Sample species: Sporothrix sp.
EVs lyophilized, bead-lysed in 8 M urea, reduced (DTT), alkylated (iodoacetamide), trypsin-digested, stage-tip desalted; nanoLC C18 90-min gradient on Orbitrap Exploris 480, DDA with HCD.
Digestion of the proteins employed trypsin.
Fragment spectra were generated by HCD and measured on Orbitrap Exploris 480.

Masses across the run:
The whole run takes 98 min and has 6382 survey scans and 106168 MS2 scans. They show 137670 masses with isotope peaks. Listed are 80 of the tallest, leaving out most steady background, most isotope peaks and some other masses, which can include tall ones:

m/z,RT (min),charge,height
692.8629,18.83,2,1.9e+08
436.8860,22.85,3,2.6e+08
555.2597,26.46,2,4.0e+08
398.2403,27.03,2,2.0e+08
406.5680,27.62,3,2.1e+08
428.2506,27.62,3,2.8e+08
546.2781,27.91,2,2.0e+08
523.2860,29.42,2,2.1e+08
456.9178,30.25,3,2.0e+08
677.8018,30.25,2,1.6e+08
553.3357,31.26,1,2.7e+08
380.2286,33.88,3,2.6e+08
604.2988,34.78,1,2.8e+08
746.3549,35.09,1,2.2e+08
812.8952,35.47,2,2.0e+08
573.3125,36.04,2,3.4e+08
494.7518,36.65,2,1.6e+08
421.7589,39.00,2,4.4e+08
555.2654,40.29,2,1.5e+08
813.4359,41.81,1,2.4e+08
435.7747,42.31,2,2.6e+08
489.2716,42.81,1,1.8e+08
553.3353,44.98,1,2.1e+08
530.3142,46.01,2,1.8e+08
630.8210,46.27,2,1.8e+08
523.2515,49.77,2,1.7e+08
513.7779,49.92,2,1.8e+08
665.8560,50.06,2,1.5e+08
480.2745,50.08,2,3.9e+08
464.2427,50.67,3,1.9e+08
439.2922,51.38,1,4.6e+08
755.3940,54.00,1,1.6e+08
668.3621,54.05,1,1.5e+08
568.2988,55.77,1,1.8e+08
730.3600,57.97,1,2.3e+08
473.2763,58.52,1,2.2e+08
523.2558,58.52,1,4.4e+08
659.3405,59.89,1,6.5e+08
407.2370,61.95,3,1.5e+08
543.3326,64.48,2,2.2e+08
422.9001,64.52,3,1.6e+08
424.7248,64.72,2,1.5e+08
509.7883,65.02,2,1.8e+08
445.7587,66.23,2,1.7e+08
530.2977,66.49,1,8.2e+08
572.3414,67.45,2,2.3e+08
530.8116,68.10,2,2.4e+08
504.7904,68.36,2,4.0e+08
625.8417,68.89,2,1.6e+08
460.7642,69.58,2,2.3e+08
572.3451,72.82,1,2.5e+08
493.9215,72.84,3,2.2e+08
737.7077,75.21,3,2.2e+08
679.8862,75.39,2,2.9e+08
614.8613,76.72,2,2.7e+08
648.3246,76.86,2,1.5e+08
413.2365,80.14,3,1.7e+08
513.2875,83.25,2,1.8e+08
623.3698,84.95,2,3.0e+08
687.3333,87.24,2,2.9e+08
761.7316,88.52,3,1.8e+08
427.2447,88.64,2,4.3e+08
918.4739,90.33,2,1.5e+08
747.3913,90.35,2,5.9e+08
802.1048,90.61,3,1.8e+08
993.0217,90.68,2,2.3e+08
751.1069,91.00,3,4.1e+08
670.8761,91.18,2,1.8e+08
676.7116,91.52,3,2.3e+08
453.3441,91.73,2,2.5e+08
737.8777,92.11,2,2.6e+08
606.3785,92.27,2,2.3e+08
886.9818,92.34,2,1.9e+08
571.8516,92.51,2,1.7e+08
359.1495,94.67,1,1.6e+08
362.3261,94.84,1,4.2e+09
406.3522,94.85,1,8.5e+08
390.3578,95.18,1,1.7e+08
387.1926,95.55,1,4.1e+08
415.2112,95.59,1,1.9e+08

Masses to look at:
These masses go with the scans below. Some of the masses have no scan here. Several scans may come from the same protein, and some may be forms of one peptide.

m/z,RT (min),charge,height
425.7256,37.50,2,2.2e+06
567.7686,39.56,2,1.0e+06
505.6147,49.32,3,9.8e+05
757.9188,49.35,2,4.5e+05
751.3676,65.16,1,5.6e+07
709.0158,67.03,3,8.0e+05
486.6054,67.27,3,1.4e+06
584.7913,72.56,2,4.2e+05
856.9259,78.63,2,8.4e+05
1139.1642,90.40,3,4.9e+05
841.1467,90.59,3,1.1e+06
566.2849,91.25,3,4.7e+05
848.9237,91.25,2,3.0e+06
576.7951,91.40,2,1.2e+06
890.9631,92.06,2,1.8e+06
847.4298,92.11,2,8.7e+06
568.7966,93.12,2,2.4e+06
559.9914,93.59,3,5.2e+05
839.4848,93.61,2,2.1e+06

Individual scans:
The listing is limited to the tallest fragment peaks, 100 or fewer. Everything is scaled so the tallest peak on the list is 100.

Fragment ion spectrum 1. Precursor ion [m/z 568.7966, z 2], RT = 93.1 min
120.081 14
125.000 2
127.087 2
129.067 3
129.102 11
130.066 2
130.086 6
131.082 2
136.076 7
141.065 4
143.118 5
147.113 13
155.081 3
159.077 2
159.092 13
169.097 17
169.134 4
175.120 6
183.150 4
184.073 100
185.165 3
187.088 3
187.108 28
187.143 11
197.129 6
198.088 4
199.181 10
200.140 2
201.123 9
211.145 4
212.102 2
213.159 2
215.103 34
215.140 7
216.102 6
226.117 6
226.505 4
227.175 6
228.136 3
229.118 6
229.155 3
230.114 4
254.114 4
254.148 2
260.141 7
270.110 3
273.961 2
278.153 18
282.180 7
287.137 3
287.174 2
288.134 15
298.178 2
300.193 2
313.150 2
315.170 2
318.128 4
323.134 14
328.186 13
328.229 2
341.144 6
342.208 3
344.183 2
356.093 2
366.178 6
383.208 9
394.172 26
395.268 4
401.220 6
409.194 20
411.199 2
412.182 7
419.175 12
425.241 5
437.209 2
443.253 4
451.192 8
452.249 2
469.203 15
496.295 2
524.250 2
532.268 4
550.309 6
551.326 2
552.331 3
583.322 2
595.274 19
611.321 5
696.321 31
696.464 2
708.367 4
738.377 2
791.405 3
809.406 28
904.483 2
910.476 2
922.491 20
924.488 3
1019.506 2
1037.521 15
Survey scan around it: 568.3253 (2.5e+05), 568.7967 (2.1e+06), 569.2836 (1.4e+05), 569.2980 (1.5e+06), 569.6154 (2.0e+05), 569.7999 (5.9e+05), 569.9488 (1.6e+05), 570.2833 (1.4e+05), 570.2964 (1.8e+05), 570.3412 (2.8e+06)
Suggested sequence: VDLLTWMMK (confidence 0.99)
Peak identities: 215.103 b2; 696.321 y5; 809.406 y6; 187.108 a2; 409.194 y3; 922.491 y7; 595.274 y4; 278.153 y2; 1037.521 y8; 159.092 imm. W; 147.113 y1; 328.186 b3; 419.175 int(TWM); 129.102 y1-H2O; 383.208 int(LTW-H2O); 260.141 y2-H2O; 130.086 y1-NH3; 401.220 int(LTW); 443.253 int(DLLT); 1019.506 y8-H2O; 904.483 y7-H2O; 300.193 a3

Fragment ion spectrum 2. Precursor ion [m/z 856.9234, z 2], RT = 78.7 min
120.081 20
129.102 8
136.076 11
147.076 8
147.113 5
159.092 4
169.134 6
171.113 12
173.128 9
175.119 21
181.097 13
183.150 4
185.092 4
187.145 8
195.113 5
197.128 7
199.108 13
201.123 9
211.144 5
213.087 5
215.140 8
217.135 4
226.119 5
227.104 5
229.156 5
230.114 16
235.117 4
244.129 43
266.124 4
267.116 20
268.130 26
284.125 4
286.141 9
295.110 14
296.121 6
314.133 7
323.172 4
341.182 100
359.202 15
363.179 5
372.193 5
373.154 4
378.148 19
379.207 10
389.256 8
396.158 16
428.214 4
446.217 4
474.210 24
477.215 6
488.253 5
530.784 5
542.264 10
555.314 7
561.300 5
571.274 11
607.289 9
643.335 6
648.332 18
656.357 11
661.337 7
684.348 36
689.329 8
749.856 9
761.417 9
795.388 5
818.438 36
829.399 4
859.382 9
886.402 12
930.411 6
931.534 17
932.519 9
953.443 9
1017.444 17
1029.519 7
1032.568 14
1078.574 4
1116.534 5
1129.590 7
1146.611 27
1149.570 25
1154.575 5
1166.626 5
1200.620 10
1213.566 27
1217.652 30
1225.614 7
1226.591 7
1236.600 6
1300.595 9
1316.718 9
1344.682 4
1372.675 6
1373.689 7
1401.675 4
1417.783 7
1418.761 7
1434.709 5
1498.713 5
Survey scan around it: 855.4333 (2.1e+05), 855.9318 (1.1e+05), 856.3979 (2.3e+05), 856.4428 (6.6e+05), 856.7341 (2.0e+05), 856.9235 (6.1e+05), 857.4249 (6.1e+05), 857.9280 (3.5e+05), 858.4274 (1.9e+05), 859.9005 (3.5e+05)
Suggested sequence: ITPTSPVSAAM(ox)FDFGR (confidence 0.99)
Peak identities: 1213.566 y11; 1149.570 y11-CH4SO; 175.119 y1; 120.081 imm. F; 1017.444 y9; 379.207 y3; 749.856 y14^2+; 859.382 y7; 1300.595 y12; 953.443 y9-CH4SO; 607.289 y11^2+; 187.145 a2; 215.140 b2; 197.128 b2-H2O; 1236.600 y12-CH4SO; 477.215 y4-NH3; 930.411 y8; 1498.713 y14; 1434.709 y14-CH4SO; 1116.534 y10

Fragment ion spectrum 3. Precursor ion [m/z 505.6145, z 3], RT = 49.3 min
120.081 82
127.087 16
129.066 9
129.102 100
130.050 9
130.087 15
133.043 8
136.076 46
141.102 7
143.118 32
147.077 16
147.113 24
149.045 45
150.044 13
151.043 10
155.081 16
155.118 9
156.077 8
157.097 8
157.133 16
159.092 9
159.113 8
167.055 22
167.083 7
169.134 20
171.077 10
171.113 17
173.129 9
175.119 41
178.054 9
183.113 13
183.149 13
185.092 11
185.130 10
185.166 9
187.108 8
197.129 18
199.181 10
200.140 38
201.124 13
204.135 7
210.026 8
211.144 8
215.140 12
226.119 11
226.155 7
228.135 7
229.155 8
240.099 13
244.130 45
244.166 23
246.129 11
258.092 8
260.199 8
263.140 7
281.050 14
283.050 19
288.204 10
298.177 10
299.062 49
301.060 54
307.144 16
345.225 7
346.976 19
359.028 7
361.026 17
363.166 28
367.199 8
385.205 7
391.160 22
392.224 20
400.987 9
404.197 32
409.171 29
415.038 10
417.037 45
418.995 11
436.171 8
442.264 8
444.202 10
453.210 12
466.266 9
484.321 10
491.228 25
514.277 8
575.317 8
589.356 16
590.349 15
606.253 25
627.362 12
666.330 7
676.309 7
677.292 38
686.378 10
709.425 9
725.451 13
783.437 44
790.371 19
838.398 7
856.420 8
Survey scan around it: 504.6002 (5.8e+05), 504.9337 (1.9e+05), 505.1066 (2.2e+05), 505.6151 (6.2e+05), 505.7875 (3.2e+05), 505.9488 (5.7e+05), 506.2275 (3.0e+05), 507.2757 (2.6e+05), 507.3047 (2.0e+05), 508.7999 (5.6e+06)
Suggested sequence: LKPVTSVLADSPC(cam)K (confidence 0.90)
Peak identities: 129.102 y1-H2O; 677.292 y6; 404.197 y3; 491.228 y4; 606.253 y5; 147.113 y1; 790.371 y7; 307.144 y2; 130.087 y1-NH3; 725.451 b7; 133.043 imm. C(cam); 211.144 b4-NH3^2+

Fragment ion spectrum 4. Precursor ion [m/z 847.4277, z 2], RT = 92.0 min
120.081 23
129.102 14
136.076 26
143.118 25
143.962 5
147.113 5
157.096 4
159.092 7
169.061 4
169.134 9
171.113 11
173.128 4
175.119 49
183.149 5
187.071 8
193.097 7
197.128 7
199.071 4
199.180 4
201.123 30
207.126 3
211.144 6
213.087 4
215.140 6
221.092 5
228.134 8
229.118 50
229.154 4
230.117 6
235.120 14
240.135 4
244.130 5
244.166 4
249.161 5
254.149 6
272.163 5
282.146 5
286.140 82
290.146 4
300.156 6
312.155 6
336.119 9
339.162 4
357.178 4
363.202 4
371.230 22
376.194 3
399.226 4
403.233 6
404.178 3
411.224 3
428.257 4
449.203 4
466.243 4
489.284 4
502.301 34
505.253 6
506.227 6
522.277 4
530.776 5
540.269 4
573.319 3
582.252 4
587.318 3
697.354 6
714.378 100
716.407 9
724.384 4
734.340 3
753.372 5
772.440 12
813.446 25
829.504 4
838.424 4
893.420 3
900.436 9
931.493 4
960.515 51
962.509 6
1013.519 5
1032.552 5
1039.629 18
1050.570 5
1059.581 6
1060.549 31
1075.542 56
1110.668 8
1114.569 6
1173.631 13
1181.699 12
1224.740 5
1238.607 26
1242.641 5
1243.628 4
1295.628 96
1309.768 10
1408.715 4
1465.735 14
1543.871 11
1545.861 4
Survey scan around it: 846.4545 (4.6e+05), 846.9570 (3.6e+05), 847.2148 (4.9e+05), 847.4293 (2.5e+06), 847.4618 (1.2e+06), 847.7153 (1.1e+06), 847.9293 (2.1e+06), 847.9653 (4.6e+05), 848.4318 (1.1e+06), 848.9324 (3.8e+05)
Suggested sequence: VEGIGYDFVPDVLDR (confidence 0.99)
Peak identities: 714.378 y6; 1295.628 y11; 286.140 b3; 1075.542 y9; 960.515 y8; 229.118 b2; 175.119 y1; 502.301 y4; 201.123 a2; 1238.607 y10; 136.076 imm. Y; 143.118 int(GI-CO); 813.446 y7; 120.081 imm. F; 371.230 a4; 1465.735 y13; 171.113 int(GI); 336.119 int(GYD); 169.134 int(VP-CO); 187.071 int(EG); 228.134 int(GIG); 197.128 int(VP); 193.097 int(GY-CO); 403.233 y3; 300.156 int(EGI); 697.354 y6-NH3; 312.155 int(VPD); 221.092 int(GY); 282.146 int(EGI-H2O); 290.146 y2; 399.226 b4; 1408.715 y12; 838.424 precursor-H2O^2+; 449.203 int(IGYD); 213.087 int(PD); 169.061 int(EG-H2O); 540.269 int(PDVLD); 357.178 int(EGIG); 411.224 int(VPDV); 734.340 b7

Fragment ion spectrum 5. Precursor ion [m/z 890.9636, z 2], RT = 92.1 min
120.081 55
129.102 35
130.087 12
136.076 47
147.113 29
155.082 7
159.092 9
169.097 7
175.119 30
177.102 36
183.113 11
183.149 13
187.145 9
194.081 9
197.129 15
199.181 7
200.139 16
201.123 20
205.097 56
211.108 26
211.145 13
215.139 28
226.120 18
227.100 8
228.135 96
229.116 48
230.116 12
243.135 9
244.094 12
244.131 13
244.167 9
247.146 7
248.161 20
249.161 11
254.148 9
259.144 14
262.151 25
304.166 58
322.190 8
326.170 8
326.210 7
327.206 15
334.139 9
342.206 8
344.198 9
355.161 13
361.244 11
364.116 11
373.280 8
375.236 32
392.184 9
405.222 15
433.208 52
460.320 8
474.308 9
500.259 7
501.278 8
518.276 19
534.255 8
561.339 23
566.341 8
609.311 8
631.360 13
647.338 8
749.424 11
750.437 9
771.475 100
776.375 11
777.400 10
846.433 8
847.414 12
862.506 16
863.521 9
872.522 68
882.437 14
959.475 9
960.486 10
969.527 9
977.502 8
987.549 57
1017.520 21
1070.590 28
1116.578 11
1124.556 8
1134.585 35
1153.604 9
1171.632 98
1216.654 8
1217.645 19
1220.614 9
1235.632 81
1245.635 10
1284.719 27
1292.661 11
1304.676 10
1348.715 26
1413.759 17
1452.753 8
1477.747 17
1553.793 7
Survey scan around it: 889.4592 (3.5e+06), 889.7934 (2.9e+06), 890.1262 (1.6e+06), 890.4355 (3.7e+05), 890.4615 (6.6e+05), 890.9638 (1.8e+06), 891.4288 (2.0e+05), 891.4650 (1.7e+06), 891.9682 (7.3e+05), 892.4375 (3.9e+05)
Suggested sequence: GFVEITM(ox)DTPLSVLSR (confidence 0.99)
Peak identities: 771.475 y7; 1171.632 y11-CH4SO; 1235.632 y11; 872.522 y8; 304.166 b3; 987.549 y9; 205.097 b2; 120.081 imm. F; 433.208 b4; 177.102 a2; 1134.585 y10; 375.236 y3; 175.119 y1; 1070.590 y10-CH4SO; 215.139 int(IT); 1284.719 y12-CH4SO; 1348.715 y12; 262.151 y2; 561.339 y5; 201.123 int(LS); 1413.759 y13-CH4SO; 1477.747 y13; 197.129 int(IT-H2O); 183.149 int(PL-CO); 211.145 int(PL); 1116.578 y10-H2O; 364.116 int(TM(ox)D); 183.113 int(LS-H2O); 474.308 y4; 243.135 int(EI); 187.145 int(IT-CO); 647.338 b6; 609.311 y11-H2O^2+; 247.146 int(FV)

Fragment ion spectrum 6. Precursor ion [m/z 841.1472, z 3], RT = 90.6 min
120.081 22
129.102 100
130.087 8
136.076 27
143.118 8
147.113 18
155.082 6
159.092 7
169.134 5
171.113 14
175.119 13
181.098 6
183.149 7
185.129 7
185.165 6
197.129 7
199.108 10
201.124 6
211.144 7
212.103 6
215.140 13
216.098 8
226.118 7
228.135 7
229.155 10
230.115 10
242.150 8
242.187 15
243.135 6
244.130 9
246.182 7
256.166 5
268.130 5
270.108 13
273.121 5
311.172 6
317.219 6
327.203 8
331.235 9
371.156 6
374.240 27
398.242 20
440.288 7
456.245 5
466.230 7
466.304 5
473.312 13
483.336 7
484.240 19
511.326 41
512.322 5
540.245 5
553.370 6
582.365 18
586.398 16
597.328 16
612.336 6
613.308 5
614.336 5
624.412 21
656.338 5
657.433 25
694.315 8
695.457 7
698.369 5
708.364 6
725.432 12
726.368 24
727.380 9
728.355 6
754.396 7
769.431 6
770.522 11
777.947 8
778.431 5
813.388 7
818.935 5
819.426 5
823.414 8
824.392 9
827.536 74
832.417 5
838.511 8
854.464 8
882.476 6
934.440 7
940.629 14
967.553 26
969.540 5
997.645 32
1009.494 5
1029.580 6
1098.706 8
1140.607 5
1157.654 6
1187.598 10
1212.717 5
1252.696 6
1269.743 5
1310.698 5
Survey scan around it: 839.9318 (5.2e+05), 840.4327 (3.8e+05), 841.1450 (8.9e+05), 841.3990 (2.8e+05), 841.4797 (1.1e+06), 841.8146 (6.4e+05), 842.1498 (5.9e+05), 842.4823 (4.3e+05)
Suggested sequence: IKPGDTLIEPTSGNTGIGLALVGAVK (confidence 0.99)
Peak identities: 129.102 y1-H2O; 827.536 y9; 997.645 y11; 374.240 y4; 967.553 b9; 657.433 y7; 484.240 int(PGDTL); 147.113 y1; 586.398 y6; 597.328 int(PGDTLI); 242.187 b2; 940.629 y10; 270.108 int(PGD); 473.312 y5; 725.432 b7; 770.522 y8; 229.155 y2-NH3; 838.511 b8; 1098.706 y12; 130.087 y1-NH3; 777.947 y17^2+; 327.203 int(VGAV); 242.150 int(GLA); 754.396 b15-NH3^2+; 246.182 y2; 228.135 int(GIG); 769.431 y17-NH3^2+; 371.156 int(PGDT); 612.336 b6; 1252.696 b12; 317.219 y3; 273.121 int(GNT); 1140.607 y24^2+; 1212.717 y13; 1269.743 y14

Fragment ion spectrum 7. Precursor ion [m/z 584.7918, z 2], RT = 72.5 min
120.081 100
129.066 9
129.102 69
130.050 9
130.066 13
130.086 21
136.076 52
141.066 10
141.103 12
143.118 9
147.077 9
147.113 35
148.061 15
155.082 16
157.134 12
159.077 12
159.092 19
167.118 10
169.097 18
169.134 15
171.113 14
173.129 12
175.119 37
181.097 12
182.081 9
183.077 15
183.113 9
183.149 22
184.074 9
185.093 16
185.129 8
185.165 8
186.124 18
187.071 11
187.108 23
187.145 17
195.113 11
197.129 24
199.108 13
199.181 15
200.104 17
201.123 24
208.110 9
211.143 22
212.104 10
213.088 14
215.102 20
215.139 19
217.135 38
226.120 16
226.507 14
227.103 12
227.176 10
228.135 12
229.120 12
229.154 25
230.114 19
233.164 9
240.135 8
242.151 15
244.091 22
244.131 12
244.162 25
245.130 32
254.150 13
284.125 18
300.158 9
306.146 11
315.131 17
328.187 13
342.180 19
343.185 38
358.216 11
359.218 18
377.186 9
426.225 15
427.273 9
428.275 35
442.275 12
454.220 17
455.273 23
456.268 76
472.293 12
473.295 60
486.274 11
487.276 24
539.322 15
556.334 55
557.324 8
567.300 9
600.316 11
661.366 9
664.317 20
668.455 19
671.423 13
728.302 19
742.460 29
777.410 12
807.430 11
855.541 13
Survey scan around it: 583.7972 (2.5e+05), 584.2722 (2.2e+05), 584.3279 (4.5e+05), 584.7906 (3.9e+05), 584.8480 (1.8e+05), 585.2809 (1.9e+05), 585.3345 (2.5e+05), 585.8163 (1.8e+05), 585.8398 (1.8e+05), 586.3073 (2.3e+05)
Compared with scan 1, this peptide measures about 31.99 Da heavier. Recurring here: that scan's b2, b3 and y1. Shifted by that mass: scan 1's y5 to 728.302.
Suggested sequence: VDLLTWM(ox)M(ox)K (confidence 0.90)
Peak identities: 129.102 y1-H2O; 147.113 y1; 187.108 a2; 130.086 y1-NH3; 215.102 b2; 159.092 imm. W; 728.302 y5; 328.187 b3; 377.186 y3-CH4SO

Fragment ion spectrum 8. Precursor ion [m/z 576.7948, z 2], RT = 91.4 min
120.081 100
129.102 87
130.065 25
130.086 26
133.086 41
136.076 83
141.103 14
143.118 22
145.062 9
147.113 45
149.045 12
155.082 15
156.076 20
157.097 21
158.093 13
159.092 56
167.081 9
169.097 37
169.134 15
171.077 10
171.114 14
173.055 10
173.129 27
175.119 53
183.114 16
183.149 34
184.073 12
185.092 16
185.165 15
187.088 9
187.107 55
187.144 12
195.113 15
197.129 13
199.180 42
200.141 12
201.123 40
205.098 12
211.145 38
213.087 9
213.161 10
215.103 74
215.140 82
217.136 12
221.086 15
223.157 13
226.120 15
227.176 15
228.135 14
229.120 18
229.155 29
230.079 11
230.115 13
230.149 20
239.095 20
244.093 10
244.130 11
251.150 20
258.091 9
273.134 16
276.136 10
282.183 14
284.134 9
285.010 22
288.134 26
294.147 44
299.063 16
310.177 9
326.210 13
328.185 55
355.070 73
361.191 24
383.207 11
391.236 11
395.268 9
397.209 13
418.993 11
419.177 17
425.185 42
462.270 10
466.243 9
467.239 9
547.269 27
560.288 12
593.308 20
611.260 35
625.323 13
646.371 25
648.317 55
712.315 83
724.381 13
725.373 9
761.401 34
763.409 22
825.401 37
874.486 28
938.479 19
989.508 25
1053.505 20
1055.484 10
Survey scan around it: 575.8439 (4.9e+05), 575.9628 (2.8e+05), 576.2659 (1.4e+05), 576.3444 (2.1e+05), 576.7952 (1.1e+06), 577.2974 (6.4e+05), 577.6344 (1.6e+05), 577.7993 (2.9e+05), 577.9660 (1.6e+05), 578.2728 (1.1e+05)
Against scan 7, this peptide measures about 15.99 Da lighter. The peaks in common include scan 7's b2, b3 and y1. Shifted by that mass: scan 7's y5 to 712.315.
Suggested sequence: VDLLTWMM(ox)K (confidence 0.99)
Peak identities: 129.102 y1-H2O; 712.315 y5; 215.103 b2; 159.092 imm. W; 648.317 y5-CH4SO; 187.107 a2; 328.185 b3; 147.113 y1; 294.147 y2; 425.185 y3; 825.401 y6; 611.260 y4; 761.401 y6-CH4SO; 874.486 y7-CH4SO; 547.269 y4-CH4SO; 130.086 y1-NH3; 989.508 y8-CH4SO; 361.191 y3-CH4SO; 1053.505 y8; 230.149 y2-CH4SO; 938.479 y7; 276.136 y2-H2O; 310.177 b3-H2O

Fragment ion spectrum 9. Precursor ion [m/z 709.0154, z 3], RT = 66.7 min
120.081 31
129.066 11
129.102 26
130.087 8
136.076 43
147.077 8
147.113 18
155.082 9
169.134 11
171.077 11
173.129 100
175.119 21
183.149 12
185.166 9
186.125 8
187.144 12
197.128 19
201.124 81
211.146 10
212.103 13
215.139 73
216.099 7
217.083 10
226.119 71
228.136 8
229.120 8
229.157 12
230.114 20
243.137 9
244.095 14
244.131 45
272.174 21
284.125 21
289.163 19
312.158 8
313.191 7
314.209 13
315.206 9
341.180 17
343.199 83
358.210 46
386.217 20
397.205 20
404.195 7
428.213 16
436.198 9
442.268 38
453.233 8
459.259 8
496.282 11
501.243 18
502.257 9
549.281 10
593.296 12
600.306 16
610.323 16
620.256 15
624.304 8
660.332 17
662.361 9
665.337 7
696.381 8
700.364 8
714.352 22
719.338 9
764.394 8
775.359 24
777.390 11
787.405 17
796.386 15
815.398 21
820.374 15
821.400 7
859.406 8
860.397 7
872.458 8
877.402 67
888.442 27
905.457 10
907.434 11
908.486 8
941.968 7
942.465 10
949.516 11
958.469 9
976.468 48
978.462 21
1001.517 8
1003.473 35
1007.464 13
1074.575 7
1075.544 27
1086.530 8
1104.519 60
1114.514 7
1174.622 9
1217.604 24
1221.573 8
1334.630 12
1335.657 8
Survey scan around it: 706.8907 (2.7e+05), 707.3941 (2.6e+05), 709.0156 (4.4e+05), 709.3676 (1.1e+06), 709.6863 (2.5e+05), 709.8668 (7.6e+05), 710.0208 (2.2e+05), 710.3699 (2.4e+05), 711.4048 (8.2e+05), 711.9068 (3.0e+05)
Suggested sequence: EIPNSHILDQYTNVDNPR (confidence 0.99)
Peak identities: 215.139 a2; 136.076 imm. Y; 714.352 y6; 175.119 y1; 978.462 y8; 272.174 y2; 815.398 y7; 386.217 y3; 501.243 y4; 600.306 y5; 1334.630 y11; 942.465 y16^2+ isotope; 243.137 b2; 1001.517 b9-H2O; 1221.573 y10; 941.968 y16^2+

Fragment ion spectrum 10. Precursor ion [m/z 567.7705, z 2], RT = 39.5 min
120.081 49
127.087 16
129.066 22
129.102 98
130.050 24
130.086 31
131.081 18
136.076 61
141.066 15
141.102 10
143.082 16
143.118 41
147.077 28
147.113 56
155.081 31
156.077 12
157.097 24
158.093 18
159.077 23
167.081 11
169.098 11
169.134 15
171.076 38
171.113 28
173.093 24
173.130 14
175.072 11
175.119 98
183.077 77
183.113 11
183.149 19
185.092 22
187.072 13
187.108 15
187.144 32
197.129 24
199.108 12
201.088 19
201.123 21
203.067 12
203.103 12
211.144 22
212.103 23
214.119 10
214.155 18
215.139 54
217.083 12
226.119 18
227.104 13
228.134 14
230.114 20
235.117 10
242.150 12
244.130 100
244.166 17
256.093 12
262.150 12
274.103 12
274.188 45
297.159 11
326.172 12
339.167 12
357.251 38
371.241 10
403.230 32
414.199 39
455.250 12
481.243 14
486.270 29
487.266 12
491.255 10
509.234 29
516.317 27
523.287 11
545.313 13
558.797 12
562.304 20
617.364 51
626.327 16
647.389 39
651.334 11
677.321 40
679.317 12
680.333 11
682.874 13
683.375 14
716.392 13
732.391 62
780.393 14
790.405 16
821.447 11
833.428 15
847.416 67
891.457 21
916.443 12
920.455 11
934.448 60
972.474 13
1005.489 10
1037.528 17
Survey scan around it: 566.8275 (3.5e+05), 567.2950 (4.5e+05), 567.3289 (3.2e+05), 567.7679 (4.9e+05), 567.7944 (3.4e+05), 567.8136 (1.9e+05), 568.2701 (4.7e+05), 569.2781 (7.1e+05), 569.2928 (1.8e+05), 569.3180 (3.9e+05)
Suggested sequence: (ac)-SASDDTIEVR (confidence 0.99)
Peak identities: 175.119 y1; 183.077 b2-H2O; 847.416 y7; 732.391 y6; 934.448 y8; 617.364 y5; 274.188 y2; 403.230 y3; 516.317 y4; 130.050 b1; 173.093 a2; 201.088 b2; 158.093 y1-NH3; 256.093 int(ASD-H2O); 916.443 y8-H2O; 274.103 int(ASD); 1005.489 y9

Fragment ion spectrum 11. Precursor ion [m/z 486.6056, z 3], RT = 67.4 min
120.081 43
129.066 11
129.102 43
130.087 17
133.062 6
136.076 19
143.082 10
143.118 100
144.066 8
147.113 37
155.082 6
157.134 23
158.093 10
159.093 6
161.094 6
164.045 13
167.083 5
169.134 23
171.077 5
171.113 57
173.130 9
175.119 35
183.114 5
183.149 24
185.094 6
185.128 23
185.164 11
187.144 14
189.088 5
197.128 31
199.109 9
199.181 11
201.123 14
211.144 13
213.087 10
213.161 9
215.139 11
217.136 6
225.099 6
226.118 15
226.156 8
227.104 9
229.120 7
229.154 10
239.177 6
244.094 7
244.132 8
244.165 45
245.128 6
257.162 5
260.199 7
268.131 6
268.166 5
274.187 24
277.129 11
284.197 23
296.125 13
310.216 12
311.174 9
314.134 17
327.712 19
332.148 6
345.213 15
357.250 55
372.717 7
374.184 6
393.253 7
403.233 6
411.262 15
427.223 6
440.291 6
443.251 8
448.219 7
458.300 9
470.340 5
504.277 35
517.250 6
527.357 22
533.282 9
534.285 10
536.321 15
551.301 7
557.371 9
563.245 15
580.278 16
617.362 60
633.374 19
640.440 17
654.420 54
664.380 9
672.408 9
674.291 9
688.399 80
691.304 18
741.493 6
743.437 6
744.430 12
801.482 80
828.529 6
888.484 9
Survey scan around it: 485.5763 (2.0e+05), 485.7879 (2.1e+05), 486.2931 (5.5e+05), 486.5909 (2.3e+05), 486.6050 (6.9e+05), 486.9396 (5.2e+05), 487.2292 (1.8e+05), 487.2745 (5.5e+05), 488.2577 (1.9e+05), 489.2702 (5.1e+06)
Suggested sequence: DKGFDQLPVLTPK (confidence 0.99)
Peak identities: 654.420 y6; 244.165 y2; 129.102 y1-H2O; 120.081 imm. F; 147.113 y1; 327.712 y6^2+; 691.304 b6; 130.087 y1-NH3; 226.118 b2-H2O; 345.213 y3; 563.245 b5; 411.262 int(PVLT); 227.104 b2-NH3; 557.371 y5; 458.300 y4; 244.132 b2; 226.156 y2-H2O; 448.219 b4; 440.291 y4-H2O

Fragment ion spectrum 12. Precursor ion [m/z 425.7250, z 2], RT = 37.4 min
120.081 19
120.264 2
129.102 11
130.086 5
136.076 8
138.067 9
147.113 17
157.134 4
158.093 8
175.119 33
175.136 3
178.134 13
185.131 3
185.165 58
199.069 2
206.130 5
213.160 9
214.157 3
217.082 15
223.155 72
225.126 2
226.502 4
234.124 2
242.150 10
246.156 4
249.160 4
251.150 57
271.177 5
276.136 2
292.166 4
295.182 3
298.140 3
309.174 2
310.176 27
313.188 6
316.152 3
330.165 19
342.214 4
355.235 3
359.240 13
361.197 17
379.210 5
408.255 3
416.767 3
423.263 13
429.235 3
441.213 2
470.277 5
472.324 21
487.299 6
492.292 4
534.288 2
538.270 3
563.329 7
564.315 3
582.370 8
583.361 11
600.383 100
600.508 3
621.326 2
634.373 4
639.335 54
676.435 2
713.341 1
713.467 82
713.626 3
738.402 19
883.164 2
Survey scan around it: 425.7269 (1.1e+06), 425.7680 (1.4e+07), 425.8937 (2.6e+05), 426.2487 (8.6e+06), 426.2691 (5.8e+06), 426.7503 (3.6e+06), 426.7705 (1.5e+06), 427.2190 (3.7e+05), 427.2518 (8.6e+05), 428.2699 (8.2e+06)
Suggested sequence: ESFQLAR (confidence 0.90)
Peak identities: 175.119 y1; 120.081 imm. F; 217.082 b2; 359.240 y3; 158.093 y1-NH3; 487.299 y4; 470.277 y4-NH3; 246.156 y2; 342.214 y3-NH3; 634.373 y5; 199.069 b2-H2O; 309.174 y5-NH3^2+

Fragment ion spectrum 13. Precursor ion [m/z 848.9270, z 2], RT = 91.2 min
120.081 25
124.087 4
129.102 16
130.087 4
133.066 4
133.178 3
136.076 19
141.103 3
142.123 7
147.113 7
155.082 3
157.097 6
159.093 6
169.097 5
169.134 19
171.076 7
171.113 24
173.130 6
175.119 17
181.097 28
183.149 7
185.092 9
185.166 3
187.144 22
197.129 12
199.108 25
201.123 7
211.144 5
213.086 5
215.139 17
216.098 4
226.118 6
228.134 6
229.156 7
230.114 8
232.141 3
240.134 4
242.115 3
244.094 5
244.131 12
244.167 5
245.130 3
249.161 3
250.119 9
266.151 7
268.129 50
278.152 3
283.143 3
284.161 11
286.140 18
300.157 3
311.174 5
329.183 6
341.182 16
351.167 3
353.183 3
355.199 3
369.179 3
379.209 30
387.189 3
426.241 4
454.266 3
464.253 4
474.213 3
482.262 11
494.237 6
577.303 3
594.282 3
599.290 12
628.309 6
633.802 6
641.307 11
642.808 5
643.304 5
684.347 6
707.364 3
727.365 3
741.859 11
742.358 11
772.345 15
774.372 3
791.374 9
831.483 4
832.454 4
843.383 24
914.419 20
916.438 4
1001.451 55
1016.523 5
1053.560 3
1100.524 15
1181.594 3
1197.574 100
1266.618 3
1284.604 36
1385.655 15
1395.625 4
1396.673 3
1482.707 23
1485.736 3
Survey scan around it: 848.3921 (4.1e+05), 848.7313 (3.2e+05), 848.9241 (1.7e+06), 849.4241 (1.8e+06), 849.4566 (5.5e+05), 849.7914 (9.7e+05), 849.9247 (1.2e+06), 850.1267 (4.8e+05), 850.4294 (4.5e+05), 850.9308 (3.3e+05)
Compared with scan 2, the neutral mass is about 15.99 Da lighter. The peaks in common include that scan's b2, y1 and y3. Shifted by that mass: scan 2's y7 to 843.383, y8 to 914.419, y9 to 1001.451, y10 to 1100.524, y11 to 1197.574.
Suggested sequence: ITPTSPVSAAMFDFGR (confidence 0.99)
Peak identities: 1197.574 y11; 1001.451 y9; 268.129 int(PTS-H2O); 1284.604 y12; 379.209 y3; 181.097 int(TP-H2O); 199.108 int(TP); 120.081 imm. F; 843.383 y7; 171.113 int(TP-CO); 1482.707 y14; 187.144 a2; 914.419 y8; 286.140 int(PTS); 175.119 y1; 215.139 b2; 1385.655 y13; 1100.524 y10; 772.345 y6; 197.129 b2-H2O; 599.290 y11^2+; 742.358 y14^2+ isotope; 641.307 y5; 741.859 y14^2+; 284.161 int(SPV); 482.262 b5-H2O; 185.092 int(SP); 230.114 int(SAA); 266.151 int(SPV-H2O); 494.237 y4; 633.802 y12-H2O^2+; 157.097 int(SP-CO); 329.183 int(VSAA); 643.304 y12^2+ isotope; 642.808 y12^2+; 232.141 y2; 387.189 int(TPTS); 355.199 int(PVSA); 300.157 int(TPT)

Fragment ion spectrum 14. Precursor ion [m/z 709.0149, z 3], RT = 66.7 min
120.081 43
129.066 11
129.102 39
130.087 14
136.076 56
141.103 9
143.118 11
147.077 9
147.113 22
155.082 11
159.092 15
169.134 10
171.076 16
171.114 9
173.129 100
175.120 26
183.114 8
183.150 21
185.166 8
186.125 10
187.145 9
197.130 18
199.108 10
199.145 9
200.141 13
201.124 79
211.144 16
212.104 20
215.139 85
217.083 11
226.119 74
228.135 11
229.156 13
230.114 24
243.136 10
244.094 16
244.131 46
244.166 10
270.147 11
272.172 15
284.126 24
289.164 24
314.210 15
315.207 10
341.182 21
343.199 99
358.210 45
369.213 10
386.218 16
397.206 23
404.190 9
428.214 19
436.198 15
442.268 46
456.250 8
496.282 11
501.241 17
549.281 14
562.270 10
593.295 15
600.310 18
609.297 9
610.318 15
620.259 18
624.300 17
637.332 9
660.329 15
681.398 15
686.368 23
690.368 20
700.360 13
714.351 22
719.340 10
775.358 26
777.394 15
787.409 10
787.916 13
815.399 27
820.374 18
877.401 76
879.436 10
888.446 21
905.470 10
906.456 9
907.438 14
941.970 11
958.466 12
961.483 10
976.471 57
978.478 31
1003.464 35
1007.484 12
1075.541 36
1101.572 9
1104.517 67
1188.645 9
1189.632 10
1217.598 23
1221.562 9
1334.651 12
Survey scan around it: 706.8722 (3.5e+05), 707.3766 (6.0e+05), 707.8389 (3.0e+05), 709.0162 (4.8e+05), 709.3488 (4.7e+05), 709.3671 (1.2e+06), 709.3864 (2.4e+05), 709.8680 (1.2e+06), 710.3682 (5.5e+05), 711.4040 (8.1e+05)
Same precursor as scan 9 and at about the same time. Shared peaks include that scan's y4, y5, y6, y7, y8, y10, y11 and y16^2+.
Suggested sequence: EIPNSHILDQYTNVDNPR (confidence 0.99)
Peak identities: 215.139 a2; 136.076 imm. Y; 978.478 y8; 815.399 y7; 175.120 y1; 714.351 y6; 600.310 y5; 501.241 y4; 386.218 y3; 272.172 y2; 1334.651 y11; 941.970 y16^2+; 243.136 b2; 1221.562 y10

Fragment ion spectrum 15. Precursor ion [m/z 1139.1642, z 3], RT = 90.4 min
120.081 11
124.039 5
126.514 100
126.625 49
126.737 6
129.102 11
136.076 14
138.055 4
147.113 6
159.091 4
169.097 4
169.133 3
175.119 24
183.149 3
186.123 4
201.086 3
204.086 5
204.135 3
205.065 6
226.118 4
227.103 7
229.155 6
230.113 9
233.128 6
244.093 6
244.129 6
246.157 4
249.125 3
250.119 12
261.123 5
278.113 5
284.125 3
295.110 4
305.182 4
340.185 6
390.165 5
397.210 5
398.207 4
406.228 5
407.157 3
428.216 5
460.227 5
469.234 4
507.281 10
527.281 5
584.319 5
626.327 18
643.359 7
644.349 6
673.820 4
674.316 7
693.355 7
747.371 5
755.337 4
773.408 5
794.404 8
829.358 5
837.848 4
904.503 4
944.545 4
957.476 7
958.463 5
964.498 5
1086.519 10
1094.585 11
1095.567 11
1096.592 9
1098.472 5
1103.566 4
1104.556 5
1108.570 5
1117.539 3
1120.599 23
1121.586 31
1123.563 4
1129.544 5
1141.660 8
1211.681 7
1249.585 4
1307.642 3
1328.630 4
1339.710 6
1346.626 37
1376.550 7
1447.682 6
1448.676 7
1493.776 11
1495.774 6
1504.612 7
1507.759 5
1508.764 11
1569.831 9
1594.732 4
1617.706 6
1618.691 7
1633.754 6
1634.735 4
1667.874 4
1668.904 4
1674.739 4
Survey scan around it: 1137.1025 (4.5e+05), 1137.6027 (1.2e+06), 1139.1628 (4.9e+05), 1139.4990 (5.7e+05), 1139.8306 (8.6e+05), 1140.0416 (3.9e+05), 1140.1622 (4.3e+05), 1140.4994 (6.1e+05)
Suggested sequence: NYNEPVHEDYDQLGM(ox)FTPYEYTWTTTGK (confidence 0.98)
Peak identities: 1346.626 y11; 136.076 imm. Y; 250.119 a2; 120.081 imm. F; 129.102 y1-H2O; 1086.519 y9; 507.281 y5; 794.404 y7; 957.476 y8; 1504.612 b12; 693.355 y6; 1376.550 b11; 1448.676 y12 isotope; 1447.682 y12; 147.113 y1; 1617.706 b13; 278.113 b2; 406.228 y4; 390.165 int(PYE); 829.358 b14-NH3^2+; 1328.630 y11-H2O; 1594.732 y13; 305.182 y3; 159.091 imm. W; 837.848 b14^2+; 673.820 y11^2+; 1249.585 y10; 186.123 y2-H2O; 204.135 y2; 407.157 int(YNE)

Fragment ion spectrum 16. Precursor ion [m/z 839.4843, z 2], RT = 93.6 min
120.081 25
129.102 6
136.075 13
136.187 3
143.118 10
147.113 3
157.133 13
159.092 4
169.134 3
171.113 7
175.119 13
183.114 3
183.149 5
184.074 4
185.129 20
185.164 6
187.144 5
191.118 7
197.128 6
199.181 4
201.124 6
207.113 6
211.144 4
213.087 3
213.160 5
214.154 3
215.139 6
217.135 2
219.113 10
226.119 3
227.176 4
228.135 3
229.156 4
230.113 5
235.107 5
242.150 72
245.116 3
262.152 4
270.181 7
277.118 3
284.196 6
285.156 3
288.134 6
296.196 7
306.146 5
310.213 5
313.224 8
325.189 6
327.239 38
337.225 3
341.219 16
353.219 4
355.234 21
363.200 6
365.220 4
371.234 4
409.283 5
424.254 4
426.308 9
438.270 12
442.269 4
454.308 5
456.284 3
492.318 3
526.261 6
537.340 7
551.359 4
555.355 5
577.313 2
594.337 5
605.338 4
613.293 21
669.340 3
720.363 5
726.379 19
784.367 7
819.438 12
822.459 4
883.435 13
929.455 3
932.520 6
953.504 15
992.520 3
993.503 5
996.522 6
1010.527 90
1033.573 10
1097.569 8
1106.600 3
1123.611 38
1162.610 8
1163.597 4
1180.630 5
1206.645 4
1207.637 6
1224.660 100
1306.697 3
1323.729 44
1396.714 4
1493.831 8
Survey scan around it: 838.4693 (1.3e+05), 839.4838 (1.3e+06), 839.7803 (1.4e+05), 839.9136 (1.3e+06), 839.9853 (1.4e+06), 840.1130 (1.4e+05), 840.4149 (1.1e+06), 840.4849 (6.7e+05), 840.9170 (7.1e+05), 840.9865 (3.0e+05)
Suggested sequence: LAGLVTLGNLLSYTSR (confidence 0.99)
Peak identities: 1224.660 y11; 1010.527 y9; 242.150 b3; 1323.729 y12; 1123.611 y10; 327.239 a4; 355.234 b4; 613.293 y5; 185.129 b2; 726.379 y6; 341.219 int(NLL); 953.504 y8; 136.075 imm. Y; 157.133 a2; 175.119 y1; 143.118 int(GL-CO); 1493.831 y14; 270.181 int(GLV); 171.113 int(GL); 537.340 b6-H2O; 215.139 int(TL); 1207.637 y11-NH3; 363.200 y3; 185.164 int(LV-CO); 201.124 int(VT); 526.261 y4; 197.128 int(TL-H2O); 213.160 int(LV); 187.144 int(TL-CO); 555.355 b6; 993.503 y9-NH3; 1206.645 y11-H2O; 262.152 y2; 199.181 int(LL-CO); 227.176 int(LL); 214.154 a3; 1306.697 y12-NH3; 228.135 int(NL); 183.114 int(VT-H2O); 285.156 int(LGN); 992.520 y9-H2O; 337.225 b4-H2O

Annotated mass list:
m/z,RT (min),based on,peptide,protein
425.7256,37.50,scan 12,ESFQLAR,a variant or close relative of CYS4
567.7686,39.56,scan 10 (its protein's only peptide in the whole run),(ac)-SASDDTIEVR,FPS1 (rests on one peptide)
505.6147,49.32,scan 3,LKPVTSVLADSPC(cam)K,CYS4
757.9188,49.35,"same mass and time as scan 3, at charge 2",LKPVTSVLADSPC(cam)K,CYS4
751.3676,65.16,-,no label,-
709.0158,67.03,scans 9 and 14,EIPNSHILDQYTNVDNPR,CYS4
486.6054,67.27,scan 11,DKGFDQLPVLTPK,CYS4
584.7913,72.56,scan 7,VDLLTWM(ox)M(ox)K,a variant or close relative of CYS4
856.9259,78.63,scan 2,ITPTSPVSAAM(ox)FDFGR,CYS4
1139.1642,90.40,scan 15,NYNEPVHEDYDQLGM(ox)FTPYEYTWTTTGK,NADH dehydrogenase (Ubiquinone) 1 beta subcomplex 8 (A0ABP0CC17)
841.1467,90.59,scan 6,IKPGDTLIEPTSGNTGIGLALVGAVK,CYS4
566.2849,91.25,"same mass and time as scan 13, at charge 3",ITPTSPVSAAMFDFGR,CYS4
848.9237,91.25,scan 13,ITPTSPVSAAMFDFGR,CYS4
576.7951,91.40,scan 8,VDLLTWMM(ox)K,a variant or close relative of CYS4
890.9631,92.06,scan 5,GFVEITM(ox)DTPLSVLSR,CYS4
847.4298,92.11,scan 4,VEGIGYDFVPDVLDR,CYS4
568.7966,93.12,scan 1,VDLLTWMMK,a variant or close relative of CYS4
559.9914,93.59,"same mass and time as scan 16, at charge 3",LAGLVTLGNLLSYTSR,CYS4
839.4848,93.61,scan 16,LAGLVTLGNLLSYTSR,CYS4

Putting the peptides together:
- Scans 1, 2, 3, 4, 5, 6, 7, 8, 9, 11, 12, 13, 14 and 16: 10 peptides of Cystathionine beta-synthase (CYS4, A0ABP0CNV5, Sporothrix eucalyptigena) or of its close relatives.